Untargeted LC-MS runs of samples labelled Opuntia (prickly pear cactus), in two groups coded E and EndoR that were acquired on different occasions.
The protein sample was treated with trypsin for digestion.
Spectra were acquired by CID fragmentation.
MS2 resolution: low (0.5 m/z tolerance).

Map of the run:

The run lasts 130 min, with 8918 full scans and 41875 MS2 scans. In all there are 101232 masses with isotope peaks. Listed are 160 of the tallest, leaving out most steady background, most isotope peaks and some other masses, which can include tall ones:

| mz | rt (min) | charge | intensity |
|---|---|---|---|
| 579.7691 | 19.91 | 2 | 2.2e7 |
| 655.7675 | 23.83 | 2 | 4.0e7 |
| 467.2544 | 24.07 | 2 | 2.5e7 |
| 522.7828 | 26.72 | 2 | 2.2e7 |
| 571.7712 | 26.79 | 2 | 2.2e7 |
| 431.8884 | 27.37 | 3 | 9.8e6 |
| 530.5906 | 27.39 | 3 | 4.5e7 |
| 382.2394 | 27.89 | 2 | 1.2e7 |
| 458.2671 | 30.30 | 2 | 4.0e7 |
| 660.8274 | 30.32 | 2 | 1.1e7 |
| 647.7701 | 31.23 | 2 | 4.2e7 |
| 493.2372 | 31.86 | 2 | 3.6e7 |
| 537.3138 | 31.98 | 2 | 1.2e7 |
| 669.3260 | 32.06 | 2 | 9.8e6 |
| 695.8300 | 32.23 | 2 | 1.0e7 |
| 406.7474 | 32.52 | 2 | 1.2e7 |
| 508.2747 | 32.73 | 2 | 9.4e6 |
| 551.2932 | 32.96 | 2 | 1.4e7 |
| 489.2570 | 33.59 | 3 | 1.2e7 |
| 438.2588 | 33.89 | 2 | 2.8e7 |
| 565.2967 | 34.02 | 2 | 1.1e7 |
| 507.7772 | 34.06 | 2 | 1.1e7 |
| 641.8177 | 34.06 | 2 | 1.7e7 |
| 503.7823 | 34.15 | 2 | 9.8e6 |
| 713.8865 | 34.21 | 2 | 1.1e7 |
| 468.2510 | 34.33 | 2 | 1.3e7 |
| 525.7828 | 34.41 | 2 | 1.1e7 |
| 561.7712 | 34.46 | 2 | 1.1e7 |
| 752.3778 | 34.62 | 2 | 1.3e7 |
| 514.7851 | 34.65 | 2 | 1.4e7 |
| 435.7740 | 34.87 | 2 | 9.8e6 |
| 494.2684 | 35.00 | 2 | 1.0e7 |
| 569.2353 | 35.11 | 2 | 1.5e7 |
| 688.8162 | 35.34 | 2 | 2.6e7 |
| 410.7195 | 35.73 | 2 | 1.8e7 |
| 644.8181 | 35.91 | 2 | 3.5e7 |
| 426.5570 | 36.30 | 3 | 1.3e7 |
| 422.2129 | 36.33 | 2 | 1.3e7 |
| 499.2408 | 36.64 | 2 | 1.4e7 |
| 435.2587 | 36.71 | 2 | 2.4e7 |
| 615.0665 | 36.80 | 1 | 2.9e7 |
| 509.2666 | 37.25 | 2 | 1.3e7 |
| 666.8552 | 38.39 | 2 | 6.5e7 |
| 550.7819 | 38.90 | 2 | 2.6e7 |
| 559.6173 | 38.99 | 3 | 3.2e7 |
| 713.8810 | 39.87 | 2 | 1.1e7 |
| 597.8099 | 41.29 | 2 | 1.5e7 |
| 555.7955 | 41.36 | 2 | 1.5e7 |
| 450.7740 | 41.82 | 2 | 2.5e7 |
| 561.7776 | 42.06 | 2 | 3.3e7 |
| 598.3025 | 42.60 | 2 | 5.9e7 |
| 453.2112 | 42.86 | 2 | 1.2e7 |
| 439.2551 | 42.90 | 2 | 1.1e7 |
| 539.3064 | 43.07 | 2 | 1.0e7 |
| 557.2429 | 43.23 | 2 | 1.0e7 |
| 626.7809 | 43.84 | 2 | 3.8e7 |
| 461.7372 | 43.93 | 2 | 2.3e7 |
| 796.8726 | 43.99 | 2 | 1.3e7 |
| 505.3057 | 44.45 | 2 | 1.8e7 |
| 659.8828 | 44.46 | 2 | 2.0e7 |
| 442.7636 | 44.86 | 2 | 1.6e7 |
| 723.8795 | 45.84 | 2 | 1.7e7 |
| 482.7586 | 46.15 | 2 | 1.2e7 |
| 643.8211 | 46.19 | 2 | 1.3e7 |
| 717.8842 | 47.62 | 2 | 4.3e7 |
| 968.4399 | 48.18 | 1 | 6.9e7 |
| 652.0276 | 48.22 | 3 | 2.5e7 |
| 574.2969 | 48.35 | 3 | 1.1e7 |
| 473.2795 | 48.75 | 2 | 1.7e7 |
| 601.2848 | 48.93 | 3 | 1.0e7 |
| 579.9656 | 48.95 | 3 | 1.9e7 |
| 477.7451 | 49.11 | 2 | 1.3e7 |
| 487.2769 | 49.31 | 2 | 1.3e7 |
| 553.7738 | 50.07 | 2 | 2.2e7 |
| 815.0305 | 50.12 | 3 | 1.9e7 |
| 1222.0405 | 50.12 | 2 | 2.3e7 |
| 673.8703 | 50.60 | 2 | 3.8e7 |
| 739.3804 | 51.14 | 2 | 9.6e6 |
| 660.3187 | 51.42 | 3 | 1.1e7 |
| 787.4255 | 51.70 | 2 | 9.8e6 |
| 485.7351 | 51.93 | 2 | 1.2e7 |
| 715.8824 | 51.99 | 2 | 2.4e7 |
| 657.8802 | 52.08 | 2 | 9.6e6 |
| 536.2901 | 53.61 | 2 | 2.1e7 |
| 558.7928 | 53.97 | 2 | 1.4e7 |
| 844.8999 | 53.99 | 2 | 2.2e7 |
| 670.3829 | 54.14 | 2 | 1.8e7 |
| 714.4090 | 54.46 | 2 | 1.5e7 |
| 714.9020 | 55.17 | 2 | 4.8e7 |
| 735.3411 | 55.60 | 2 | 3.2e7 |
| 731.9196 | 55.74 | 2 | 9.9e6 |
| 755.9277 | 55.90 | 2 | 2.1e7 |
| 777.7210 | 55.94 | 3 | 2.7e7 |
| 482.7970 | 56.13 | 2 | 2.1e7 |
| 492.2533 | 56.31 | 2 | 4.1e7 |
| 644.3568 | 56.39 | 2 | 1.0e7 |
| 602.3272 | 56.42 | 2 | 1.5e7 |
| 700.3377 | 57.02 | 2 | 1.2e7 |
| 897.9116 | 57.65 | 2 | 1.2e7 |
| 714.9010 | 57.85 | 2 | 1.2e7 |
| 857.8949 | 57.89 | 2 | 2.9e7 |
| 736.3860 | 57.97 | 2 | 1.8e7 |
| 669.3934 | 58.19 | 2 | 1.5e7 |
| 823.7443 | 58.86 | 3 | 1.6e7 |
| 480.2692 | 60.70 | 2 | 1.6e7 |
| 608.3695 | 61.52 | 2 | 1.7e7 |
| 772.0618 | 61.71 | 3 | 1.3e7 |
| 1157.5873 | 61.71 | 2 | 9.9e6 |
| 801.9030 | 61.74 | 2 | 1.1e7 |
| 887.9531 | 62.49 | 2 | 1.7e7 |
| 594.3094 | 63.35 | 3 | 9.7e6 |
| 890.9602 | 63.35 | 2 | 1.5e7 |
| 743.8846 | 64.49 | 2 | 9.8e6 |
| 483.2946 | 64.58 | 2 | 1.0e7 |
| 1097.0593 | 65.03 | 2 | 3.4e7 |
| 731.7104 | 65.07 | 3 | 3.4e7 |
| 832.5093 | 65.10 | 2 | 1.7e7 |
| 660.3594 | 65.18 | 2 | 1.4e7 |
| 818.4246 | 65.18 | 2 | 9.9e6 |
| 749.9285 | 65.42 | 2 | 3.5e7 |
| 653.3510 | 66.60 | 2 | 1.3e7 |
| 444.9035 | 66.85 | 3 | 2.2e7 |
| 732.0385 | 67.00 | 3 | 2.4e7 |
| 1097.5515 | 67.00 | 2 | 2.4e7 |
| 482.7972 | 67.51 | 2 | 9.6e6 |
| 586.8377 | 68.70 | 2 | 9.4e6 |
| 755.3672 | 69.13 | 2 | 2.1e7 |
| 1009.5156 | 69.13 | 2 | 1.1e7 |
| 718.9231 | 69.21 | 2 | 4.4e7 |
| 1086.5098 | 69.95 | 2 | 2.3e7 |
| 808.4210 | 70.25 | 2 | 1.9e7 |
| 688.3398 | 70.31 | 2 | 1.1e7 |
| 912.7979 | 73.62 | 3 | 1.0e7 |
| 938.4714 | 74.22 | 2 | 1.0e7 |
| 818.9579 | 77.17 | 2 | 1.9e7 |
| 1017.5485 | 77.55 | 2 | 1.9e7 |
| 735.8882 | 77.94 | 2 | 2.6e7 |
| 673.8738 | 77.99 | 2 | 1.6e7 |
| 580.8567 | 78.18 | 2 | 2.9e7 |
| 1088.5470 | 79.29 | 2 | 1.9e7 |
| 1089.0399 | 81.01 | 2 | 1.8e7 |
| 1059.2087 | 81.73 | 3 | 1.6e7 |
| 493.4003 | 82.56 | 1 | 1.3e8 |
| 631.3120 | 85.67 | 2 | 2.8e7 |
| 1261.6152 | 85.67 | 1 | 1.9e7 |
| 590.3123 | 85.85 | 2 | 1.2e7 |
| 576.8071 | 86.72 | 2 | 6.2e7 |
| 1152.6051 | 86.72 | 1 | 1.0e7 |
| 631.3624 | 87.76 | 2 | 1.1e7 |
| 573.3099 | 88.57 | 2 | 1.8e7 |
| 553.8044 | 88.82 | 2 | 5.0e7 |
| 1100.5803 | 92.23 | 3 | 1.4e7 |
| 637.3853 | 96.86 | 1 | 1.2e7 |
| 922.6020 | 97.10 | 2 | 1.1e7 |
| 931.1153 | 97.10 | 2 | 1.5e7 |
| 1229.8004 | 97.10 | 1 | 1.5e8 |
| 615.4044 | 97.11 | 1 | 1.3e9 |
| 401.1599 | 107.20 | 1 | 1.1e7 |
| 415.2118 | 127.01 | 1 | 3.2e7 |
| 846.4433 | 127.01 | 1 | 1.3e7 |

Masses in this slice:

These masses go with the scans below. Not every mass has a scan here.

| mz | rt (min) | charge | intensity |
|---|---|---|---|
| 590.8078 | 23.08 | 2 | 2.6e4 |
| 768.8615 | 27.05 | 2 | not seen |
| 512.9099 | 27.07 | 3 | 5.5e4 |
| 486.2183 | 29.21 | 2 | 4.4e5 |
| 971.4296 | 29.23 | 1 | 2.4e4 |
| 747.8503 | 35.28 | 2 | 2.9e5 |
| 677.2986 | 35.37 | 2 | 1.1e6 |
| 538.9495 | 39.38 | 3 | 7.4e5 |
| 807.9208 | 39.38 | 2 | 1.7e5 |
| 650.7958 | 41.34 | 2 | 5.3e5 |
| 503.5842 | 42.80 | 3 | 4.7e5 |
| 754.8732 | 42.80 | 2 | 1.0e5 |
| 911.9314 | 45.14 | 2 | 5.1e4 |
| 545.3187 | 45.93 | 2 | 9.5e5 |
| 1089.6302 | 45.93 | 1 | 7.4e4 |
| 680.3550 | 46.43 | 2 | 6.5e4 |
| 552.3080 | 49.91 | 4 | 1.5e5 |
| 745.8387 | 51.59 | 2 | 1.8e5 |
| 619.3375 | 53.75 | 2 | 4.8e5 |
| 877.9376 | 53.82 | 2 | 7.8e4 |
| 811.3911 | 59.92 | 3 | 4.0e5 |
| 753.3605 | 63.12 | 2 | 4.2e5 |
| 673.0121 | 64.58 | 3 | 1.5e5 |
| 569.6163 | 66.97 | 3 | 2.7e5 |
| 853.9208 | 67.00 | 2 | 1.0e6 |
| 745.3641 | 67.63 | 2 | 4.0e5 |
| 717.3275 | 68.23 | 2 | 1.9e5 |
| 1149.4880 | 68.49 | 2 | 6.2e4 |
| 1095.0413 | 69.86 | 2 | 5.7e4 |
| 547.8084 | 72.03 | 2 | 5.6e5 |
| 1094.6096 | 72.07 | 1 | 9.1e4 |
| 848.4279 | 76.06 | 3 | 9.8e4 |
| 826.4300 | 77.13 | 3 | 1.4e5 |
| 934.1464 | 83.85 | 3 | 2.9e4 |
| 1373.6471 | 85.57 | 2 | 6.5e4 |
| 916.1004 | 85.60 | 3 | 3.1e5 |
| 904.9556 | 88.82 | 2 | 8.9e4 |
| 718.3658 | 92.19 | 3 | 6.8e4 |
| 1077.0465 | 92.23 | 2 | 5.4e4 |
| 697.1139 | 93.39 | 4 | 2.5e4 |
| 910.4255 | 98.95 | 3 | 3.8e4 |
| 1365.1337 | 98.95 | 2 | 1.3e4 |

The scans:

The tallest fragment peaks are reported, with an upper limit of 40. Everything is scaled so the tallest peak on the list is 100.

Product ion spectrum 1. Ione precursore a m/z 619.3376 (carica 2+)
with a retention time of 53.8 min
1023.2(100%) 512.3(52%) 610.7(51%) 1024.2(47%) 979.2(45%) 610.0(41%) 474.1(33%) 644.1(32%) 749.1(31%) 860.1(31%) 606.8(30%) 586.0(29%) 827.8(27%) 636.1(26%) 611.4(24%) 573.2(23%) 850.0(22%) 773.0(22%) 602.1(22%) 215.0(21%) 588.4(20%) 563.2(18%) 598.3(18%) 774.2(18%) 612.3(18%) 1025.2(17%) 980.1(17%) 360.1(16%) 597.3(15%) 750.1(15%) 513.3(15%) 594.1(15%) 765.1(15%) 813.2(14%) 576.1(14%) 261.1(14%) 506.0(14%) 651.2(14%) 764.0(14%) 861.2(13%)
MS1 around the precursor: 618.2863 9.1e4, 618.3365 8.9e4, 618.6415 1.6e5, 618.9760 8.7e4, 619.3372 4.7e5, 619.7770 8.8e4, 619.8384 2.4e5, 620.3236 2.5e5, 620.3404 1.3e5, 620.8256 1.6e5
Leading candidate: ITYSEAVDVLK
Match confidence: very high, 99%
Lower-ranked matches: none
Peaks accounted for:
474.1: y4
573.2: y5
644.1: y6
773.0: y7
860.1: y8
1023.2: y9
512.3: y9^2
215.0: b2
594.1: b5
764.0: b7
360.1: b3-H2O
576.1: b5-H2O
610.0: precursor-H2O^2
1024.2: y9 isotope

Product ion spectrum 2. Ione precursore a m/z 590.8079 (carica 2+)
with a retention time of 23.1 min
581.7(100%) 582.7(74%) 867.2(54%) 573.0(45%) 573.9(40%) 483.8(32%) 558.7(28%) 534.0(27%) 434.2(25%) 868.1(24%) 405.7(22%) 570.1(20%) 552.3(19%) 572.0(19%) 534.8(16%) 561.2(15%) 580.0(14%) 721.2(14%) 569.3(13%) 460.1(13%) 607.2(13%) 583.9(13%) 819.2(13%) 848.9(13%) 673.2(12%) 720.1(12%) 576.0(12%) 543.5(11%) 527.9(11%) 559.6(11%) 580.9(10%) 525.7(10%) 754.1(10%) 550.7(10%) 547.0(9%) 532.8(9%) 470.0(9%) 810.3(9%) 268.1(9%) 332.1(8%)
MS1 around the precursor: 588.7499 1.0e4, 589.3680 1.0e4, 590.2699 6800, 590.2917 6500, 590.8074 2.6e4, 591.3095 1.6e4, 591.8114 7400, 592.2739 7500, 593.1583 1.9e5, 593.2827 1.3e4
Leading candidate: no confident match

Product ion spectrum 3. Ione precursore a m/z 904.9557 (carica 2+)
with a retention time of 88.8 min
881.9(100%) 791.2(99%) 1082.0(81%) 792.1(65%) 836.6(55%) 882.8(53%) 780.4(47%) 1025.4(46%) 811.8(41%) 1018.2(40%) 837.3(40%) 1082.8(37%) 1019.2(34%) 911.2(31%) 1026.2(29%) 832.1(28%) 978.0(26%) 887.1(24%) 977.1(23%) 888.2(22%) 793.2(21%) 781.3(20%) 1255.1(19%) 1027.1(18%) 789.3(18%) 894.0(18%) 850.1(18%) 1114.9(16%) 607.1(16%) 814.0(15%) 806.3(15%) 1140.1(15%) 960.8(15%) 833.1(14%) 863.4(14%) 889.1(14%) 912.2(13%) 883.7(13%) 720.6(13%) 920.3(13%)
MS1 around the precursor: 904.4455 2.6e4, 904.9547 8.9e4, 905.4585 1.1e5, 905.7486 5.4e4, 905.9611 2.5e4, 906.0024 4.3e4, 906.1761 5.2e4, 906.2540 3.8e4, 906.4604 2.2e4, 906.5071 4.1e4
Leading candidate: EVVLLDYWPSPFGMR
Match confidence: high, 90%
Lower-ranked matches: none
Peaks accounted for:
607.1: y5
791.2: y7
977.1: y8
1140.1: y9
1255.1: y10
832.1: b7
1018.2: b8
814.0: b7-H2O
792.1: y7 isotope
833.1: b7 isotope

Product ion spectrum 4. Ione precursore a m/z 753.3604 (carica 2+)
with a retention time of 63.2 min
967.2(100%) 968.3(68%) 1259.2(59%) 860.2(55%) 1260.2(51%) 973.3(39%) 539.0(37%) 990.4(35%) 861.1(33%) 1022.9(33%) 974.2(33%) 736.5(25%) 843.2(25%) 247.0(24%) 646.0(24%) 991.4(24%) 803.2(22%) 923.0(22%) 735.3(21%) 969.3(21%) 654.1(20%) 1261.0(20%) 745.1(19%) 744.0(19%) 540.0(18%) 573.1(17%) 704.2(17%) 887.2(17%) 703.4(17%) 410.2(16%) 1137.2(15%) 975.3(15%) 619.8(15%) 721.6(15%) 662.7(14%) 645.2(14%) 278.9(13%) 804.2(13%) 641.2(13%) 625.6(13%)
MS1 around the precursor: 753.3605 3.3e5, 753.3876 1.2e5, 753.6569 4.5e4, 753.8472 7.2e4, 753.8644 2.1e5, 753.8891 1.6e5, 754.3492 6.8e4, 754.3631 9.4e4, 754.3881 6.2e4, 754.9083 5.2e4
Leading candidate: VM[Oxidation]YEPWFVQYK
Match confidence: very high, 98%
Lower-ranked matches: none
Peaks accounted for:
967.2: y7
1259.2: y9
247.0: b2
410.2: b3
539.0: b4
744.0: precursor-H2O^2
540.0: b4 isotope
968.3: y7 isotope
1260.2: y9 isotope

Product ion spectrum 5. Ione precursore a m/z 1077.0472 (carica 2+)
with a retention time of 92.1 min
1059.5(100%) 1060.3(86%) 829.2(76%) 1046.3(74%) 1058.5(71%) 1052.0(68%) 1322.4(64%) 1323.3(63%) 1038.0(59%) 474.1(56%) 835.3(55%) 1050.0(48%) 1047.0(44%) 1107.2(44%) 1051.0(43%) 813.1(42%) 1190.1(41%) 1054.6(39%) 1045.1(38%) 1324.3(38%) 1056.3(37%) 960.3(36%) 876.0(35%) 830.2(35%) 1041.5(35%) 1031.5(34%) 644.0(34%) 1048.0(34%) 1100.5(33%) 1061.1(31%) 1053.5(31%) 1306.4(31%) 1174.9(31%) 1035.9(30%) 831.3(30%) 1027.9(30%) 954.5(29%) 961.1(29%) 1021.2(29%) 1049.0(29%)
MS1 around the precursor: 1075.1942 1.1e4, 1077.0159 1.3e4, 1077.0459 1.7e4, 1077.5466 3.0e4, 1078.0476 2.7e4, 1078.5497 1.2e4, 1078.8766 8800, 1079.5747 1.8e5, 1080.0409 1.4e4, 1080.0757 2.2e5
Leading candidate: TLASEESISQFMGQVADLVK
Match confidence: high, 90%
Lower-ranked matches: none
Peaks accounted for:
474.1: y4
644.0: y6
829.2: y8
960.3: y9
1107.2: y10
1322.4: y12
1046.3: b10
813.1: b8-H2O
830.2: y8 isotope
1323.3: y12 isotope

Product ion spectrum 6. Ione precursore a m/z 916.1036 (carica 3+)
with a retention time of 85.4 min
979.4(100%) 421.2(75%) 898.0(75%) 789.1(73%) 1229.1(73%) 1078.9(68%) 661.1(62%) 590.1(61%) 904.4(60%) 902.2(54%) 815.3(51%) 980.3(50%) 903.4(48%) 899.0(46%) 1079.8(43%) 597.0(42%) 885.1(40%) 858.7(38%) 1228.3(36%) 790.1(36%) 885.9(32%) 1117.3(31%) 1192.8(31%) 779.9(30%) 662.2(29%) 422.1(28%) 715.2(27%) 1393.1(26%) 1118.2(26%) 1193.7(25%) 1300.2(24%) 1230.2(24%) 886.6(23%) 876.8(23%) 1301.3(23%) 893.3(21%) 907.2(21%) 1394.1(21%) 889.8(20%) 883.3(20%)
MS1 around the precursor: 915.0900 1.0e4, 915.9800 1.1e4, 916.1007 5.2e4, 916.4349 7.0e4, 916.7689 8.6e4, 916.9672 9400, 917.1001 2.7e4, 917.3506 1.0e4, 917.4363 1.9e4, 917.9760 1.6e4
Leading candidate: QFGGFVSDYEVAEEASQLQADLAGSK
Match confidence: high, 90%
Lower-ranked matches: none
Peaks accounted for:
590.1: y6
661.1: y7
789.1: y8
902.2: y9
1117.3: y11
715.2: b13^2
779.9: b14^2
815.3: b15^2
858.7: b16^2
979.4: b18^2
1078.9: b20^2
1192.8: b22^2
1228.3: b23^2
1300.2: b12 or b25^2
662.2: y7 isotope
790.1: y8 isotope
1118.2: y11 isotope

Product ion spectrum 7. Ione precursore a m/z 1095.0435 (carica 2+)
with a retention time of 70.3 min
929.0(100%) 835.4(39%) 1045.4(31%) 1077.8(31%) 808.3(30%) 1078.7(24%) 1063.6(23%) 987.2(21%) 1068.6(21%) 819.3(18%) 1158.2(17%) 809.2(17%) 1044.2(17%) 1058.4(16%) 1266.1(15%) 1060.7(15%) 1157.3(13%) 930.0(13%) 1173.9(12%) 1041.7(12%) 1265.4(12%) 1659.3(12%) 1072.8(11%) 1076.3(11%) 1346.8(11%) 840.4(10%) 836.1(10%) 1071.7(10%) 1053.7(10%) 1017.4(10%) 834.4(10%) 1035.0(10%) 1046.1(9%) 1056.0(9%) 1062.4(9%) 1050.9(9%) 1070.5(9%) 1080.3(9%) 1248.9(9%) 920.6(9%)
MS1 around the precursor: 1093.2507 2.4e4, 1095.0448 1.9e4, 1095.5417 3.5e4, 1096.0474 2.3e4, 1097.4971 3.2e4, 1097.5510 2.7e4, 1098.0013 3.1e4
Leading candidate: GFQPTPYQLLGGGANVVNHGY
Match confidence: low, 60%
Lower-ranked matches: none
Peaks accounted for:
987.2: y10
1044.2: y11
1157.3: y12
929.0: y18^2

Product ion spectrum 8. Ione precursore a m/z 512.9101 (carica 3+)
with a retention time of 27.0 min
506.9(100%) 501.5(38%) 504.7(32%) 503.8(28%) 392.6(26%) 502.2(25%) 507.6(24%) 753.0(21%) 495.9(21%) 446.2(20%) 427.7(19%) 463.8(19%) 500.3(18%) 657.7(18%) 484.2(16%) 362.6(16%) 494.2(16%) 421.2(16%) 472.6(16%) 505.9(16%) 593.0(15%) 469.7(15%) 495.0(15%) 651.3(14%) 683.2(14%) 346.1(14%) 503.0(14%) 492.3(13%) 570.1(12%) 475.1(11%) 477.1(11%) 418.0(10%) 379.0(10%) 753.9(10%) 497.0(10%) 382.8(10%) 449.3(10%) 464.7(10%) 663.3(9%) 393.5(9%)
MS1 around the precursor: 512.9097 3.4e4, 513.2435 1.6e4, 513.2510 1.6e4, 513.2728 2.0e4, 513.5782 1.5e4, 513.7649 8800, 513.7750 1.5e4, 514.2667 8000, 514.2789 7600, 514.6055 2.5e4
Leading candidate: KELAQLTC[Carbamidomethyl]EC[Carbamidomethyl]ER
Match confidence: moderate, 75%
Lower-ranked matches: KEIAQLTC[Carbamidomethyl]EC[Carbamidomethyl]ER (very low, 10%)
Peaks accounted for, assuming the first:
593.0: y4
753.0: y5
427.7: y6^2
484.2: y7^2
570.1: b5
683.2: b6
392.6: b7^2
472.6: b8^2
506.9: precursor-H2O^3
753.9: y5 isotope

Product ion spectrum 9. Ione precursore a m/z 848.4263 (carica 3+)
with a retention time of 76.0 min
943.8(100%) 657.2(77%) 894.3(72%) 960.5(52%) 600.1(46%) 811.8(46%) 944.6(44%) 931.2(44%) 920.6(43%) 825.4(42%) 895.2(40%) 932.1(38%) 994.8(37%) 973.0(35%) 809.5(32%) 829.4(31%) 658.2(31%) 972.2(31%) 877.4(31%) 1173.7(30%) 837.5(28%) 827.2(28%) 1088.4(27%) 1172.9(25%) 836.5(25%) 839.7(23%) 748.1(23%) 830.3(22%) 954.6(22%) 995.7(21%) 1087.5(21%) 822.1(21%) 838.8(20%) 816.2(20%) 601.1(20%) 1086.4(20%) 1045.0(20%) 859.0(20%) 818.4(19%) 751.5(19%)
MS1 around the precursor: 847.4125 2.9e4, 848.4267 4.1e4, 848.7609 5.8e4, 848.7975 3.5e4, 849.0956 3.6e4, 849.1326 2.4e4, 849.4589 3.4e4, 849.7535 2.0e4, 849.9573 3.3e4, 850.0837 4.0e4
Leading candidate: APSM[Oxidation]PFTPGMEAVGEVVAVGPGLTGR
Match confidence: low, 40%
Lower-ranked matches: APSMPFTPGM[Oxidation]EAVGEVVAVGPGLTGR (very low, 20%)
Peaks accounted for, assuming the first:
600.1: y6
657.2: y7
748.1: b7
809.5: b16^2
859.0: b17^2
894.3: b18^2
943.8: b19^2
972.2: b20^2
827.2: y9 or b8-H2O
601.1: y6 isotope
658.2: y7 isotope

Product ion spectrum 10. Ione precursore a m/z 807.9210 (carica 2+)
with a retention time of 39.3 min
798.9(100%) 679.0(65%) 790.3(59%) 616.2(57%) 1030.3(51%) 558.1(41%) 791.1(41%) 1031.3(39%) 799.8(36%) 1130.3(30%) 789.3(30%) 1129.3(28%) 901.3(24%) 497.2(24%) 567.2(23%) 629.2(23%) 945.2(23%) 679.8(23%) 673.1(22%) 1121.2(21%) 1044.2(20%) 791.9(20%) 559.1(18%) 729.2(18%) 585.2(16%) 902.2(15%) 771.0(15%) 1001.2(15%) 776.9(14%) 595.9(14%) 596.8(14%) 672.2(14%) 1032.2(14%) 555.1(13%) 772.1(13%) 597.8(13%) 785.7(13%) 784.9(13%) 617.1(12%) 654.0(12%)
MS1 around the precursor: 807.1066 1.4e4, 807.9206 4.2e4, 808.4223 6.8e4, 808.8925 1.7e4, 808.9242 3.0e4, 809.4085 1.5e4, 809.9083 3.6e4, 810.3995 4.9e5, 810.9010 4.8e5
Leading candidate: EEVKVEVEDGNVLR
Match confidence: very high, 99%
Lower-ranked matches: none
Peaks accounted for:
558.1: y5
673.1: y6
901.3: y8
1030.3: y9
1129.3: y10
629.2: y11^2
679.0: y12^2
585.2: b5
567.2: b5-H2O
798.9: precursor-H2O^2
559.1: y5 isotope
902.2: y8 isotope
1031.3: y9 isotope

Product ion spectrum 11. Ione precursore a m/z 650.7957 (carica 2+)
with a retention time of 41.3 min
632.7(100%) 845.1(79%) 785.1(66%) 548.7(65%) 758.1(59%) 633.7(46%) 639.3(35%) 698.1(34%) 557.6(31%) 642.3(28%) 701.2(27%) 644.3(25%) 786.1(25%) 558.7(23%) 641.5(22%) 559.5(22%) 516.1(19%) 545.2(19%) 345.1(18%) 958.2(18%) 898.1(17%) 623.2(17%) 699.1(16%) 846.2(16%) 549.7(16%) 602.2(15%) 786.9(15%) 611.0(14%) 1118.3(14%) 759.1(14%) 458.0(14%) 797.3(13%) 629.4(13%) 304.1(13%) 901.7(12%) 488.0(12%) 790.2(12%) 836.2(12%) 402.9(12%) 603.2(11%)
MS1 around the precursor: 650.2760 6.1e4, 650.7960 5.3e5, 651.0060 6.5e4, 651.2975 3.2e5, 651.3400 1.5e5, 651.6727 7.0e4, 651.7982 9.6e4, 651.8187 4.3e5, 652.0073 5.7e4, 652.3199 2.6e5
Leading candidate: VSTDLSSC[Carbamidomethyl]FER
Match confidence: high, 90%
Lower-ranked matches: none
Peaks accounted for:
304.1: y2
611.0: y4
698.1: y5
785.1: y6
898.1: y7
557.6: y9^2
402.9: b4
516.1: b5
548.7: y9-H2O^2
641.5: precursor-H2O^2
699.1: y5 isotope
786.1: y6 isotope

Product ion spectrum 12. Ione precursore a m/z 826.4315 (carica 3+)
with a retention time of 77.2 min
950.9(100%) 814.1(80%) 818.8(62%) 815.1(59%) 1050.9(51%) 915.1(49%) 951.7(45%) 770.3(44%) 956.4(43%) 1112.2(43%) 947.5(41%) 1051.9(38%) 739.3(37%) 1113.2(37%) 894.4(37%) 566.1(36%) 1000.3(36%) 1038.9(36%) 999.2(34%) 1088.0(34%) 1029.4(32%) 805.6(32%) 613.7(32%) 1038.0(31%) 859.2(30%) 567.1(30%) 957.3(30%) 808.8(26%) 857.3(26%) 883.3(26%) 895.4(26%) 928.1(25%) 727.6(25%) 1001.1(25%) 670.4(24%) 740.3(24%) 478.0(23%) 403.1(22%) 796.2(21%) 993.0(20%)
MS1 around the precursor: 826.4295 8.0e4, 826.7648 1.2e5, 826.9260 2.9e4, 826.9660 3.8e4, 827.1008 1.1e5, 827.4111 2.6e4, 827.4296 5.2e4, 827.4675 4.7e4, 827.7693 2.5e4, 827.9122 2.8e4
Leading candidate: FYHPDVIAAVILGTGTNAAYVER
Match confidence: very low, 35%
Lower-ranked matches: none
Peaks accounted for:
403.1: y3
566.1: y4
613.7: b11^2
670.4: b12^2
956.4: b19^2
1038.0: b20^2
1088.0: b21^2

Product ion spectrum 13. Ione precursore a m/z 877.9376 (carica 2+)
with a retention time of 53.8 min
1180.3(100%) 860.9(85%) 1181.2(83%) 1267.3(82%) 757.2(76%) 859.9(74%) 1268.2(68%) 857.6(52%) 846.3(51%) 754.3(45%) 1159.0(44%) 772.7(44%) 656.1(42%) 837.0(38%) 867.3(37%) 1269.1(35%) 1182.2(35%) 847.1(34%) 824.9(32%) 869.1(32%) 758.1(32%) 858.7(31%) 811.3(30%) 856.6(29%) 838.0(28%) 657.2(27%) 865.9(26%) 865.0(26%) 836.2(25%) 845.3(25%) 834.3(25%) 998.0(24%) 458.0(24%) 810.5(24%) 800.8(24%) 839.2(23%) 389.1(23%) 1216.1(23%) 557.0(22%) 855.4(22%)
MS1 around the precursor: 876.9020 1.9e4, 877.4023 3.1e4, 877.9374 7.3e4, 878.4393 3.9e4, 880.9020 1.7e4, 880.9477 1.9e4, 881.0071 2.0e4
Leading candidate: VN[Deamidated]C[Carbamidomethyl]ISPYYTPTPLTK
Match confidence: low, 55%
Lower-ranked matches: none
Peaks accounted for:
458.0: y4
656.1: y6
757.2: y7
1180.3: y10
1267.3: y11
998.0: b8
557.0: b5-H2O
869.1: precursor-H2O^2
758.1: y7 isotope
1181.2: y10 isotope
1268.2: y11 isotope

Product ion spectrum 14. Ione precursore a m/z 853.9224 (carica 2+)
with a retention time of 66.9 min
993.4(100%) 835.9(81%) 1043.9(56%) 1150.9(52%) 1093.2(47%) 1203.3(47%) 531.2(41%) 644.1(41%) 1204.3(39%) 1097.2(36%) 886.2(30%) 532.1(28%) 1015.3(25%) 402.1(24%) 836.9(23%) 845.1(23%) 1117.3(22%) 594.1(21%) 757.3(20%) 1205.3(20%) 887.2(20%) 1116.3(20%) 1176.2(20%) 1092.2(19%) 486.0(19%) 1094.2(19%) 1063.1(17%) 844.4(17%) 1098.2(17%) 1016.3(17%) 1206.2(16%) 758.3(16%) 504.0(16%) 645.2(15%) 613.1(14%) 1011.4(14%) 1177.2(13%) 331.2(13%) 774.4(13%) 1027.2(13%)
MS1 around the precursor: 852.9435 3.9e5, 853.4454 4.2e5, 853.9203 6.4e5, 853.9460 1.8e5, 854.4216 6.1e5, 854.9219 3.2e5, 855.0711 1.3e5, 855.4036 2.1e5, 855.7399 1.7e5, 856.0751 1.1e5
Leading candidate: ATDSESTEEILEAALK
Match confidence: very high, 99%
Lower-ranked matches: none
Peaks accounted for:
331.2: y3
402.1: y4
531.2: y5
644.1: y6
757.3: y7
886.2: y8
1015.3: y9
1116.3: y10
1203.3: y11
504.0: b5
1063.1: b10
1176.2: b11
486.0: b5-H2O
645.2: y6 isotope
887.2: y8 isotope
1016.3: y9 isotope
1177.2: b11 isotope
1204.3: y11 isotope

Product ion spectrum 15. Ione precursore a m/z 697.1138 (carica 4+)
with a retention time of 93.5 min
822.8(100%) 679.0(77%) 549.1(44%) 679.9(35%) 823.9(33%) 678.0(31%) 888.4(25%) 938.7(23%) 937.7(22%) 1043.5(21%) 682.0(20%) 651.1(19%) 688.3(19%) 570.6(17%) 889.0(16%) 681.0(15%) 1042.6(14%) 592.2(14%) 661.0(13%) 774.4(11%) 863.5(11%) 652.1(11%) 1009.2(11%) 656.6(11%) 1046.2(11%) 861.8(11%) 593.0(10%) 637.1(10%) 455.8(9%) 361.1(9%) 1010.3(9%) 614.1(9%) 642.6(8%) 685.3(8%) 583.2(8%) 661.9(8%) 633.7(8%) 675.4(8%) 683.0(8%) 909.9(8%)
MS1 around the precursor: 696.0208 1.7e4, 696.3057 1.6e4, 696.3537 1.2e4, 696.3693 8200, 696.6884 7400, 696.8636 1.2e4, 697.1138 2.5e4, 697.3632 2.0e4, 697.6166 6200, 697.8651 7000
Leading candidate: TVGDDIVPLVMPFIEENITKPDWR selected as M+1
Match confidence: high, 90%
Lower-ranked matches: none
Peaks accounted for:
361.1: y2
774.4: y12^2
822.8: y13^2
549.1: y13^3
888.4: y14^2
1043.5: y17^2
1042.6: b19^2
583.2: b6-H2O

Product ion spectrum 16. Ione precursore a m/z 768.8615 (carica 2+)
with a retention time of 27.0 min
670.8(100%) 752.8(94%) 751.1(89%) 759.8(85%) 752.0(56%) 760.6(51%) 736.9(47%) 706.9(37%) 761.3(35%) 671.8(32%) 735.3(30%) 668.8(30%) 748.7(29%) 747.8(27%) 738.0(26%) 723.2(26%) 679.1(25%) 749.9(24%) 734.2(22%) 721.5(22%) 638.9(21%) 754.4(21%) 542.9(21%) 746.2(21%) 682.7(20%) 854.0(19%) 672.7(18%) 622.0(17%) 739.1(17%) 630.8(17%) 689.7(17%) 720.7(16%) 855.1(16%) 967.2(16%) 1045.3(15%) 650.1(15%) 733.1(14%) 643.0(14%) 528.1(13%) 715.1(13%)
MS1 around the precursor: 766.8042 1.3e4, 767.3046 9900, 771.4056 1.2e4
Leading candidate: KELAQLTC[Carbamidomethyl]EC[Carbamidomethyl]ER
Match confidence: moderate, 75%
Lower-ranked matches: KEIAQLTC[Carbamidomethyl]EC[Carbamidomethyl]ER (very low, 10%)
Peaks accounted for, assuming the first:
967.2: y7
759.8: precursor-H2O^2

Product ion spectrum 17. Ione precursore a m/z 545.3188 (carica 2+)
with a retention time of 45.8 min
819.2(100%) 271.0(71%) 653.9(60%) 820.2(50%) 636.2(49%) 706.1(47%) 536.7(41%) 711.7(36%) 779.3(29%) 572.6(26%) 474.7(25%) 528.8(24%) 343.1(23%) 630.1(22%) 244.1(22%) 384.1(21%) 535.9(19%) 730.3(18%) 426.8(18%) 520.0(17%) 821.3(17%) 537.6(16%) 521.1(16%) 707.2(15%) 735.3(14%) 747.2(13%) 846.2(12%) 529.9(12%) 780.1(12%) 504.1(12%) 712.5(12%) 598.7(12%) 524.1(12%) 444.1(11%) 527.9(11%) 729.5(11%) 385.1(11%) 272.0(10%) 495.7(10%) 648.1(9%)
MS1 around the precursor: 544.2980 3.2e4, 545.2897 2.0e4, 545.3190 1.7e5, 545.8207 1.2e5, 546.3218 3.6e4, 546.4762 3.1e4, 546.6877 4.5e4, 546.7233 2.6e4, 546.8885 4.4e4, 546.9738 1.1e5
Leading candidate: NGVLYVTVPK
Match confidence: very high, 99%
Lower-ranked matches: none
Peaks accounted for:
244.1: y2
343.1: y3
444.1: y4
706.1: y6
271.0: b3
384.1: b4
747.2: b7
846.2: b8
730.3: b7-NH3
707.2: y6 isotope

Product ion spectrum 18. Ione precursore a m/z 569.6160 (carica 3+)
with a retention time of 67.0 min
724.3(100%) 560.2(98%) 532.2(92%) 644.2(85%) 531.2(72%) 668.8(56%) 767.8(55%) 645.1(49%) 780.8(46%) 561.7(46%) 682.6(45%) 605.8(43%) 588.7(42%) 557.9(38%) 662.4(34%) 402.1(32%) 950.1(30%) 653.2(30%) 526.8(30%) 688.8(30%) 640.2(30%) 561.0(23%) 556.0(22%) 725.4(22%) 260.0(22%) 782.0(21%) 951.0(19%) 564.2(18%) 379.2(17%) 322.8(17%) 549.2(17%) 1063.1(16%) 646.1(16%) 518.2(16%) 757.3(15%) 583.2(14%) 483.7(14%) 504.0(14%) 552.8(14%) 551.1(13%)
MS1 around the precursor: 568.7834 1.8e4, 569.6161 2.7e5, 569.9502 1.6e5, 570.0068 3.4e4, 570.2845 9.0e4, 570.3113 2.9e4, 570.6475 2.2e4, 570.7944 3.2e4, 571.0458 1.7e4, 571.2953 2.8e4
The same neutral mass as scan 14, in a different charge state and at about the same time. The peaks in common include scan 14's b5, y4, y5, y6 and y7.
Leading candidate: ATDSESTEEILEAALK
Match confidence: high, 90%
Lower-ranked matches: none
Peaks accounted for:
260.0: y2
402.1: y4
531.2: y5
644.2: y6
322.8: y6^2
757.3: y7
379.2: y7^2
767.8: y14^2
504.0: b5
950.1: b9
532.2: b10^2
588.7: b11^2
653.2: b12^2
688.8: b13^2
724.3: b14^2
780.8: b15^2
951.0: b9 isotope

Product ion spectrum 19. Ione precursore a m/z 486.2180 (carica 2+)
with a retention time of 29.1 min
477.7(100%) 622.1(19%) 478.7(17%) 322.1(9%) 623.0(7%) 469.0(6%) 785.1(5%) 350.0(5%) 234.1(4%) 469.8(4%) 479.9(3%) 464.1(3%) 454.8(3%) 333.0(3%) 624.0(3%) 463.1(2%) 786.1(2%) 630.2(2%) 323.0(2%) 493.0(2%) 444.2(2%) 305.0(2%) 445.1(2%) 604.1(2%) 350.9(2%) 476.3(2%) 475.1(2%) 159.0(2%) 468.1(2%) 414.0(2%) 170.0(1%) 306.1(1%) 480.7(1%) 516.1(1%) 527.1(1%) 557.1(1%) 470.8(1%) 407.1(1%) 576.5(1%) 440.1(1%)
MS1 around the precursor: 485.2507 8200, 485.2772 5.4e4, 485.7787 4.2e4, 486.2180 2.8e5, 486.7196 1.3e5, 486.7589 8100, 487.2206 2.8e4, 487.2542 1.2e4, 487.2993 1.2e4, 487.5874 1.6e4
Leading candidate: WYEC[Carbamidomethyl]VSK
Match confidence: very high, 99%
Lower-ranked matches: none
Peaks accounted for:
234.1: y2
333.0: y3
493.0: y4
622.1: y5
785.1: y6
350.0: b2
322.1: a2
623.0: y5 isotope
786.1: y6 isotope

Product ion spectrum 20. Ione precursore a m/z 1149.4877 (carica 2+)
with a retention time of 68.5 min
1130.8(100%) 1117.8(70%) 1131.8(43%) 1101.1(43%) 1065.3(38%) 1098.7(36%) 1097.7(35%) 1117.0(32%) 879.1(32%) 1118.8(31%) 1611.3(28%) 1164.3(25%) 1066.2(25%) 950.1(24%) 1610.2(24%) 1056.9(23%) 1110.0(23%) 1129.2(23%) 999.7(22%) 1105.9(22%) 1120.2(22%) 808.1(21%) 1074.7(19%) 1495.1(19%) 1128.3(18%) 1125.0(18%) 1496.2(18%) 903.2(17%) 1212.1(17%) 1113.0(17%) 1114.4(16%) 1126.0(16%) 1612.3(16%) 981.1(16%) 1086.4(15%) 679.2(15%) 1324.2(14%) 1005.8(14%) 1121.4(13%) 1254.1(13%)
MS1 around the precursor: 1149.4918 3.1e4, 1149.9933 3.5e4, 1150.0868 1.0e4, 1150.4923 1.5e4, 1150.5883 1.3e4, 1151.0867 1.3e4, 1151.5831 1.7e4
Leading candidate: GEIC[Carbamidomethyl]DIN[Deamidated]GNC[Carbamidomethyl]VDAAEDELFR
Match confidence: moderate, 70%
Lower-ranked matches: GEIC[Carbamidomethyl]DINGN[Deamidated]C[Carbamidomethyl]VDAAEDELFR (very low, 25%)
Peaks accounted for, assuming the first:
679.2: y5
808.1: y6
879.1: y7
950.1: y8
1065.3: y9
1164.3: y10
1324.2: y11
999.7: y17^2
1066.2: y9 isotope

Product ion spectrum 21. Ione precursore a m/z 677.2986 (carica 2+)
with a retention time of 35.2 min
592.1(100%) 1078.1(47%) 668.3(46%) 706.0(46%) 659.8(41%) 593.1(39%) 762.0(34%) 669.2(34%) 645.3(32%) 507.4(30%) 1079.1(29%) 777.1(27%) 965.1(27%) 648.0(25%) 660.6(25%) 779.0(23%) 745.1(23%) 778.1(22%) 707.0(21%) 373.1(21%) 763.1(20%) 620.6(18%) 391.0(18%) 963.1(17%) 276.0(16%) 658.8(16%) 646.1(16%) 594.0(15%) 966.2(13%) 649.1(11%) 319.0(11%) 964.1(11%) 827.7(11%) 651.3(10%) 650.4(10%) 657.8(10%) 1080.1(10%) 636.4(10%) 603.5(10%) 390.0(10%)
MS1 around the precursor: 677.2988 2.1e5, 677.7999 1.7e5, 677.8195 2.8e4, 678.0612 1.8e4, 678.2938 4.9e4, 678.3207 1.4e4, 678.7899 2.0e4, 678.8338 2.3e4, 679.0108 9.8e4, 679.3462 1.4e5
Leading candidate: FQDWANPGSM[Oxidation]GK
Match confidence: very high, 99%
Lower-ranked matches: none
Peaks accounted for:
592.1: y6
706.0: y7
777.1: y8
963.1: y9
1078.1: y10
603.5: y11^2
276.0: b2
391.0: b3
648.0: b5
762.0: b6
373.1: b3-H2O
745.1: b6-NH3
668.3: precursor-H2O^2
593.1: y6 isotope
649.1: b5 isotope
707.0: y7 isotope
763.1: b6 isotope
964.1: y9 isotope
1079.1: y10 isotope

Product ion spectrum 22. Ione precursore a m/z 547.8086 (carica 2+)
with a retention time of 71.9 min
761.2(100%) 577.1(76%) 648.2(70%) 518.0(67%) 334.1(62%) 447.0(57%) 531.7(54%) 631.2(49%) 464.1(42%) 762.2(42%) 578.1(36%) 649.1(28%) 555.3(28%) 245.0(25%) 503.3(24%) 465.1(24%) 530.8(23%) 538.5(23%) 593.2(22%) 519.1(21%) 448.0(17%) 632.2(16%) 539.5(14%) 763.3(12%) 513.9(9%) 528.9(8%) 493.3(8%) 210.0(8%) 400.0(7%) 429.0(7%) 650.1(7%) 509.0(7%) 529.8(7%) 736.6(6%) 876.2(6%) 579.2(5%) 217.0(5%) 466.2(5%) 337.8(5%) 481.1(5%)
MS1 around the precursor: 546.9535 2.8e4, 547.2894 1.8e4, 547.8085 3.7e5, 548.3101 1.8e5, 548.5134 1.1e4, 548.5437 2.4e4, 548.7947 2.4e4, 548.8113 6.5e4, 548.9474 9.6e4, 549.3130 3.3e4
Leading candidate: PLPGVLALDEA
Match confidence: very high, 99%
Lower-ranked matches: none
Peaks accounted for:
334.1: y3
447.0: y4
518.0: y5
631.2: y6
464.1: b5
577.1: b6
648.2: b7
761.2: b8
429.0: y4-H2O
538.5: precursor-H2O^2
448.0: y4 isotope
519.1: y5 isotope
578.1: b6 isotope
632.2: y6 isotope
649.1: b7 isotope
762.2: b8 isotope

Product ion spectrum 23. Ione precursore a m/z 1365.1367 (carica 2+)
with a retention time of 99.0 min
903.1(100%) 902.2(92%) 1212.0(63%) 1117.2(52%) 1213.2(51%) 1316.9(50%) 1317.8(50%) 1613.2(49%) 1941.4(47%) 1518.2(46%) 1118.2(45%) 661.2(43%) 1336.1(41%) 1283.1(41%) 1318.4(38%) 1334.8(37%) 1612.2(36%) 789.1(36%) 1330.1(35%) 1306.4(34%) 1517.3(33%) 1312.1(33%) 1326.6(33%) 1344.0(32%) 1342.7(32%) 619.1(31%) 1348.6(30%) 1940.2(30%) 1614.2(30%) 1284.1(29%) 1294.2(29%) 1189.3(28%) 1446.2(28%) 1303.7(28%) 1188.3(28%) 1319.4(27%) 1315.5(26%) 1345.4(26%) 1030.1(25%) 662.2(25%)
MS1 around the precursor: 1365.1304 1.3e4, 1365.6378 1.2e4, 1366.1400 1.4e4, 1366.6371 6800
Relative to scan 6, the neutral mass is about 17.03 Da lighter. The peaks in common include scan 6's y7, y8, y9 and y11.
Leading candidate: [Gln->pyro-Glu]-QFGGFVSDYEVAEEASQLQADLAGSK
Match confidence: high, 90%
Lower-ranked matches: none
Peaks accounted for:
661.2: y7
789.1: y8
902.2: y9
1030.1: y10
1117.2: y11
1188.3: y12
1517.3: y15
619.1: b6
1212.0: b11
1283.1: b12
1612.2: b15
1118.2: y11 isotope
1213.2: b11 isotope
1284.1: b12 isotope

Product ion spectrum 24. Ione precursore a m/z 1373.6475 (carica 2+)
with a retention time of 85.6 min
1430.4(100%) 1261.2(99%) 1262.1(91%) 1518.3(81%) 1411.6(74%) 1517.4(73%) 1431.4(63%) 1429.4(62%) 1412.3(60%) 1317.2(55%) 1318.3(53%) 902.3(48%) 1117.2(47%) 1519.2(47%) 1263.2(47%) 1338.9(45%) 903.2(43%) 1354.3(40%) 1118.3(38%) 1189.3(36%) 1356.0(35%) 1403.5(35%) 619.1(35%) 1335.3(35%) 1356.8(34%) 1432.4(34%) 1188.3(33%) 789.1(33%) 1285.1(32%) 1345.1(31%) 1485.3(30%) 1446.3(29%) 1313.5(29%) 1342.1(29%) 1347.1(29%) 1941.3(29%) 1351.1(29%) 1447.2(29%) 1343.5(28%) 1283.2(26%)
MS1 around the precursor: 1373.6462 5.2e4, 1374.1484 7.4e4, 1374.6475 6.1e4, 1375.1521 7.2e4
Same neutral mass as scan 6, in a different charge state and at about the same time. Shared peaks include scan 6's y8, y9 and y11.
Leading candidate: QFGGFVSDYEVAEEASQLQADLAGSK
Match confidence: high, 90%
Lower-ranked matches: none
Peaks accounted for:
789.1: y8
902.3: y9
1117.2: y11
1188.3: y12
1317.2: y13
1446.3: y14
1517.4: y15
1429.4: b13
619.1: b6-NH3
1283.2: b12-NH3
1118.3: y11 isotope
1318.3: y13 isotope
1447.2: y14 isotope
1518.3: y15 isotope

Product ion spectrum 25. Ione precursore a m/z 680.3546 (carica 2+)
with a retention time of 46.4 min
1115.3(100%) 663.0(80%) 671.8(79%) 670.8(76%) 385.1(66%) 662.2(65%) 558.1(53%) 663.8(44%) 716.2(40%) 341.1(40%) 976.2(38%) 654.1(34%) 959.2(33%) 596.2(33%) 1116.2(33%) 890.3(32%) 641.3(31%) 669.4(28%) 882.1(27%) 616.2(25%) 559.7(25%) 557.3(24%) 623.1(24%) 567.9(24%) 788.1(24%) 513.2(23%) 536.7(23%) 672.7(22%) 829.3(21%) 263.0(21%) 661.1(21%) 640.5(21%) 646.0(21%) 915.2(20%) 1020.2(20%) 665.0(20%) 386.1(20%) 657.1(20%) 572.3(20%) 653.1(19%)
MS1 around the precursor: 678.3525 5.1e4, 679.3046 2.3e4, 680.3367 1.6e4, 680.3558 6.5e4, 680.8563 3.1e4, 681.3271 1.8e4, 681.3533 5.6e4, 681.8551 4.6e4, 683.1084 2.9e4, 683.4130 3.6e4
Leading candidate: ESALGNFQQPLR
Match confidence: high, 85%
Lower-ranked matches: none
Peaks accounted for:
385.1: y3
513.2: y4
641.3: y5
788.1: y6
959.2: y8
536.7: y9^2
623.1: y5-H2O
829.3: b8-H2O
572.3: y10^2 or b6
386.1: y3 isotope

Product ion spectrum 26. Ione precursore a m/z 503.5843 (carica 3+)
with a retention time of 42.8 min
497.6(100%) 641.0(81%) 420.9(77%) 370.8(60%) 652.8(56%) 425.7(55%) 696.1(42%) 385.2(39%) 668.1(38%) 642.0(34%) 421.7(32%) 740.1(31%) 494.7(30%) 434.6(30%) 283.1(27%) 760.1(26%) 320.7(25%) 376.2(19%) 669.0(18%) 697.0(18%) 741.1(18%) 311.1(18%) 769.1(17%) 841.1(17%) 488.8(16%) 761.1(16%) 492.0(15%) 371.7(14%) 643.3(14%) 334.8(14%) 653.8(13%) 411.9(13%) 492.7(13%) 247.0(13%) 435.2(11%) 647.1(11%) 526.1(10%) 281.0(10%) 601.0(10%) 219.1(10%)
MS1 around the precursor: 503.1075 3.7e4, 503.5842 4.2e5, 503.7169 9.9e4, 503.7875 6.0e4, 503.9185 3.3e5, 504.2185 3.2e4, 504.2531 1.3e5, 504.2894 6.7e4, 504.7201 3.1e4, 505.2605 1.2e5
Leading candidate: GFGHIGVTVDDTYK
Match confidence: high, 90%
Lower-ranked matches: none
Peaks accounted for:
526.1: y4
641.0: y5
740.1: y6
841.1: y7
420.9: y7^2
652.8: y12^2
668.1: b7
334.8: b7^2
769.1: b8
385.2: b8^2
434.6: b9^2
492.0: b10^2
376.2: b8-H2O^2
425.7: b9-H2O^2
497.6: precursor-H2O^3
642.0: y5 isotope
669.0: b7 isotope
741.1: y6 isotope

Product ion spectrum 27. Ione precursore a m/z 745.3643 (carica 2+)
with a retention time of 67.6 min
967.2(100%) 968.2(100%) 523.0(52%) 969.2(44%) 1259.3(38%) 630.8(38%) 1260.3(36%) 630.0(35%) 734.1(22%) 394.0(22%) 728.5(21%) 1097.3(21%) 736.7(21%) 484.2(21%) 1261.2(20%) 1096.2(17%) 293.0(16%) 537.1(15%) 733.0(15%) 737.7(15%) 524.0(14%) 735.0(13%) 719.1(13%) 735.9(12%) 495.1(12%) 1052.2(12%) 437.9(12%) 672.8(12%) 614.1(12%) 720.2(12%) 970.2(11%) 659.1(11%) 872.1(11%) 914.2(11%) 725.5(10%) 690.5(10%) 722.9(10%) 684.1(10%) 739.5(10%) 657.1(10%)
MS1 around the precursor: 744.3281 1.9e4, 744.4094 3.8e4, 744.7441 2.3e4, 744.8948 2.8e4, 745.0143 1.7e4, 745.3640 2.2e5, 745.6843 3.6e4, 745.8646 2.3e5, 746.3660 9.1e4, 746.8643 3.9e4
Against scan 4, the neutral mass is about 15.99 Da lighter. Shared peaks include scan 4's y7 and y9. Shifted by that mass: scan 4's b3 to 394.0, b4 to 523.0.
Leading candidate: VMYEPWFVQYK
Match confidence: very high, 99%
Lower-ranked matches: none
Peaks accounted for:
437.9: y3
537.1: y4
684.1: y5
967.2: y7
484.2: y7^2
1096.2: y8
1259.3: y9
630.0: y9^2
394.0: b3
523.0: b4
1052.2: b8
293.0: y2-NH3
495.1: a4
524.0: b4 isotope
1260.3: y9 isotope

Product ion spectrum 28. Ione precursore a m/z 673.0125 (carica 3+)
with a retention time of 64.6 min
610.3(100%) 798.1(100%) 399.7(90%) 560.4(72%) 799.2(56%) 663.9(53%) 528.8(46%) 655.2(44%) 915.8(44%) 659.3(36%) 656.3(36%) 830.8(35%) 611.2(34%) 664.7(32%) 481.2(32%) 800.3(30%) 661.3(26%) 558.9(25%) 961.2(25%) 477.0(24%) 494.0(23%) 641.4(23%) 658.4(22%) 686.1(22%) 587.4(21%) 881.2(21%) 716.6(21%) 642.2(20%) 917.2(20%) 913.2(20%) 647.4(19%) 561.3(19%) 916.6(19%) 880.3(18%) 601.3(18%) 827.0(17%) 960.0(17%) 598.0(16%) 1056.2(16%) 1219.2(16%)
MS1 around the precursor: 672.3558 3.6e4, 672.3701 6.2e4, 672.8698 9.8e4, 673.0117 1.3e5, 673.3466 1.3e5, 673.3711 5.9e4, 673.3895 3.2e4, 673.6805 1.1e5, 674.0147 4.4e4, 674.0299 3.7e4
Leading candidate: VSAC[Carbamidomethyl]GLFHIAYPSAPDALK
Match confidence: high, 90%
Lower-ranked matches: none
Peaks accounted for:
798.1: y8
399.7: y8^2
481.2: y9^2
880.3: y16^2
587.4: y16^3
915.8: y17^2
960.0: y18^2
528.8: b10^2
610.3: b11^2
659.3: b12^2
601.3: b11-H2O^2
799.2: y8 isotope

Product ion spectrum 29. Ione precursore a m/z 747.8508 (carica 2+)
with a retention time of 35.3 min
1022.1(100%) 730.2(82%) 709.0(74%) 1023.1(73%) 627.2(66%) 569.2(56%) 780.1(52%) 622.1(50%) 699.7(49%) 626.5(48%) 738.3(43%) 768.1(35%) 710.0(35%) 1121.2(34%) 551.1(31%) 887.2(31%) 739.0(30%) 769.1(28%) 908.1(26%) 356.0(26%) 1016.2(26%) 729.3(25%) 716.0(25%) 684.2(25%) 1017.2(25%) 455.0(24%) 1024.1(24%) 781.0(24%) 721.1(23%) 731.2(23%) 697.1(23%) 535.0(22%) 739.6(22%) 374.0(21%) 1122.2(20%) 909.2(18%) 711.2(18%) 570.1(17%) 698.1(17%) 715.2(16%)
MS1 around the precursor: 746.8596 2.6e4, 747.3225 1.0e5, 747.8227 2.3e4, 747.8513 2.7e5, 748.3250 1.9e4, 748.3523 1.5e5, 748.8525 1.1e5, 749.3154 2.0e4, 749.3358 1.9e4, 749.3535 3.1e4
Leading candidate: EIMVNQASSC[Carbamidomethyl]DLK
Match confidence: very high, 99%
Lower-ranked matches: none
Peaks accounted for:
535.0: y4
622.1: y5
709.0: y6
780.1: y7
908.1: y8
1022.1: y9
1121.2: y10
626.5: y11^2
374.0: b3
715.2: b6
356.0: b3-H2O
455.0: b4-H2O
697.1: b6-H2O
768.1: b7-H2O
710.0: y6 isotope
781.0: y7 isotope
909.2: y8 isotope
1023.1: y9 isotope
1122.2: y10 isotope

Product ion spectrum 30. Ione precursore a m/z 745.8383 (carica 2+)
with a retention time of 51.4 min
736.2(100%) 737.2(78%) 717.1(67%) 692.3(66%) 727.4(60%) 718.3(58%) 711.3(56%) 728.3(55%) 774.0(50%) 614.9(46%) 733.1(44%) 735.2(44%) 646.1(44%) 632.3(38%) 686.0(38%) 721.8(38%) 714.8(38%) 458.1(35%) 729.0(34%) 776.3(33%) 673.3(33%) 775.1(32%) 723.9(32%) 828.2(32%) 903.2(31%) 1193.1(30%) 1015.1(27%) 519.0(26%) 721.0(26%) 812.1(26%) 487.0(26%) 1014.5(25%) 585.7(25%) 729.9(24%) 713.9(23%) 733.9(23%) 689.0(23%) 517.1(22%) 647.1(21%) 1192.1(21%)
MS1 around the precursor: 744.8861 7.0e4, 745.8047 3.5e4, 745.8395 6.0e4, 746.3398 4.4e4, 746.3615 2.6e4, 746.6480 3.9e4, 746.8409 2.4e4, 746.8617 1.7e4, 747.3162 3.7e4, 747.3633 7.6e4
Leading candidate: NLAC[Carbamidomethyl]EWAEDNIR
Match confidence: very high, 99%
Lower-ranked matches: none
Peaks accounted for:
517.1: y4
646.1: y5
717.1: y6
903.2: y7
1192.1: y9
632.3: y10^2
689.0: y11^2
774.0: b6
647.1: y5 isotope

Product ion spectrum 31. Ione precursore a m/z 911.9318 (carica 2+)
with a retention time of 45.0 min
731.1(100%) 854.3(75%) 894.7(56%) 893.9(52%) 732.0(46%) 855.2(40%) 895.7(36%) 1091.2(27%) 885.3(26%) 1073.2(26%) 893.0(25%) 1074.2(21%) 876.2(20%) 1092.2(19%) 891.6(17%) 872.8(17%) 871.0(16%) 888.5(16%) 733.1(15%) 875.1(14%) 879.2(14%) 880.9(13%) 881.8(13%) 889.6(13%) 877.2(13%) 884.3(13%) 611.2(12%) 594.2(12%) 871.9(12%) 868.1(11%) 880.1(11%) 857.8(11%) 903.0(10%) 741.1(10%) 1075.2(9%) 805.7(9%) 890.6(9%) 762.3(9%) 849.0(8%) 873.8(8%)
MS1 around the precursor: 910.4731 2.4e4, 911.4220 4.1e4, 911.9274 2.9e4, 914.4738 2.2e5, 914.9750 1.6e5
Leading candidate: KFADNEDLQAEWASAK
Match confidence: low, 60%
Lower-ranked matches: none
Peaks accounted for:
762.3: y7
903.0: precursor-H2O^2

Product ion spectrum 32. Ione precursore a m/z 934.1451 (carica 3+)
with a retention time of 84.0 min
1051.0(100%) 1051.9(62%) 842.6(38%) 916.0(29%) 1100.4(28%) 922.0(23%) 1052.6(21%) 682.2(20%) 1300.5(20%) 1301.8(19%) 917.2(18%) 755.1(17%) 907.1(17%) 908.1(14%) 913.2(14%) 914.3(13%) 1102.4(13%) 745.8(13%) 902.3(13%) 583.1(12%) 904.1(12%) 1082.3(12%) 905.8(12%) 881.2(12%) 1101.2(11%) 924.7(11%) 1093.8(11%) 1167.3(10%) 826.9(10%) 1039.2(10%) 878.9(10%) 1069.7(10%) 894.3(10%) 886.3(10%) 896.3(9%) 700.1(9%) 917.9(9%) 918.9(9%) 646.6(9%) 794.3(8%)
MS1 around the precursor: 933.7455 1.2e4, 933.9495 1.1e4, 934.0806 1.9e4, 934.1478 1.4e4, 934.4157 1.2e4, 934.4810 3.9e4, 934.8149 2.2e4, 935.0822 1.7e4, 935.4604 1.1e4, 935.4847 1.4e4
Leading candidate: TVGDDIVPLVM[Oxidation]PFIEENITKPDWR
Match confidence: low, 60%
Lower-ranked matches: none
Peaks accounted for:
896.3: y14^2
1100.4: y18^2
842.6: y21-H2O^3
1051.0: y17^2 or b19^2

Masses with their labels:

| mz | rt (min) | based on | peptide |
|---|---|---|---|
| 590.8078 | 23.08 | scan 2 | unknown |
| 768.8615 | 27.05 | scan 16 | KELAQLTC[Carbamidomethyl]EC[Carbamidomethyl]ER (I or L uncertain) |
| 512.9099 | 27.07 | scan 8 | KELAQLTC[Carbamidomethyl]EC[Carbamidomethyl]ER (I or L uncertain) |
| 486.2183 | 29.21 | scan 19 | WYEC[Carbamidomethyl]VSK |
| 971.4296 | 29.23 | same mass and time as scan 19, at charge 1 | WYEC[Carbamidomethyl]VSK |
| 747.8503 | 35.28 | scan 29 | EIMVNQASSC[Carbamidomethyl]DLK |
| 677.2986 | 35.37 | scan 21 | FQDWANPGSM[Oxidation]GK |
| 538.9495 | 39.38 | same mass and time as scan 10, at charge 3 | EEVKVEVEDGNVLR |
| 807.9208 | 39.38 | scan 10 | EEVKVEVEDGNVLR |
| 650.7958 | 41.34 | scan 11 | VSTDLSSC[Carbamidomethyl]FER |
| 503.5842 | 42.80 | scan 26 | GFGHIGVTVDDTYK |
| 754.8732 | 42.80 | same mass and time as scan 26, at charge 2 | GFGHIGVTVDDTYK |
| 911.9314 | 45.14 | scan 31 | KFADNEDLQAEWASAK (uncertain) |
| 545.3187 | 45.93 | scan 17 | NGVLYVTVPK |
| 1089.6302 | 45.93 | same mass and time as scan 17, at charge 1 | NGVLYVTVPK |
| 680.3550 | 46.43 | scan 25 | ESALGNFQQPLR |
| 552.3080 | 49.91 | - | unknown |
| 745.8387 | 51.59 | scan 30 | NLAC[Carbamidomethyl]EWAEDNIR |
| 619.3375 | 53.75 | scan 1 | ITYSEAVDVLK |
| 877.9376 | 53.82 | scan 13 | VN[Deamidated]C[Carbamidomethyl]ISPYYTPTPLTK (uncertain) |
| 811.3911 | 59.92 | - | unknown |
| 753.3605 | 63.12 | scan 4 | VM[Oxidation]YEPWFVQYK |
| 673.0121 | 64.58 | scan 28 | VSAC[Carbamidomethyl]GLFHIAYPSAPDALK |
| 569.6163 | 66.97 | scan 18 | ATDSESTEEILEAALK |
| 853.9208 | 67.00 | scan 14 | ATDSESTEEILEAALK |
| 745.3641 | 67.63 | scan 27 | VMYEPWFVQYK |
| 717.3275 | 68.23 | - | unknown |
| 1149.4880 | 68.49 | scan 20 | GEIC[Carbamidomethyl]DIN[Deamidated]GNC[Carbamidomethyl]VDAAEDELFR (site uncertain) |
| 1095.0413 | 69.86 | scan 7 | GFQPTPYQLLGGGANVVNHGY (uncertain) |
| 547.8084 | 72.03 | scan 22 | PLPGVLALDEA |
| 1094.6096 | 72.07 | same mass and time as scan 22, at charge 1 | PLPGVLALDEA |
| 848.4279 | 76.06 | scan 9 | APSM[Oxidation]PFTPGMEAVGEVVAVGPGLTGR (only a guess) |
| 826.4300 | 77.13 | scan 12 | FYHPDVIAAVILGTGTNAAYVER (only a guess) |
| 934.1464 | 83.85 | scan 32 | TVGDDIVPLVM[Oxidation]PFIEENITKPDWR (uncertain) |
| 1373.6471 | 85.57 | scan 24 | QFGGFVSDYEVAEEASQLQADLAGSK |
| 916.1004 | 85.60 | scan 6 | QFGGFVSDYEVAEEASQLQADLAGSK |
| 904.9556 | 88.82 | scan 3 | EVVLLDYWPSPFGMR |
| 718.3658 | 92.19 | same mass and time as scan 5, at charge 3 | TLASEESISQFMGQVADLVK |
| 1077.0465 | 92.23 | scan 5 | TLASEESISQFMGQVADLVK |
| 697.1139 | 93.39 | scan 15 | TVGDDIVPLVMPFIEENITKPDWR selected as M+1 |
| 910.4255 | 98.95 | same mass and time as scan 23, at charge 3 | [Gln->pyro-Glu]-QFGGFVSDYEVAEEASQLQADLAGSK |
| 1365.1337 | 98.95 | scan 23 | [Gln->pyro-Glu]-QFGGFVSDYEVAEEASQLQADLAGSK |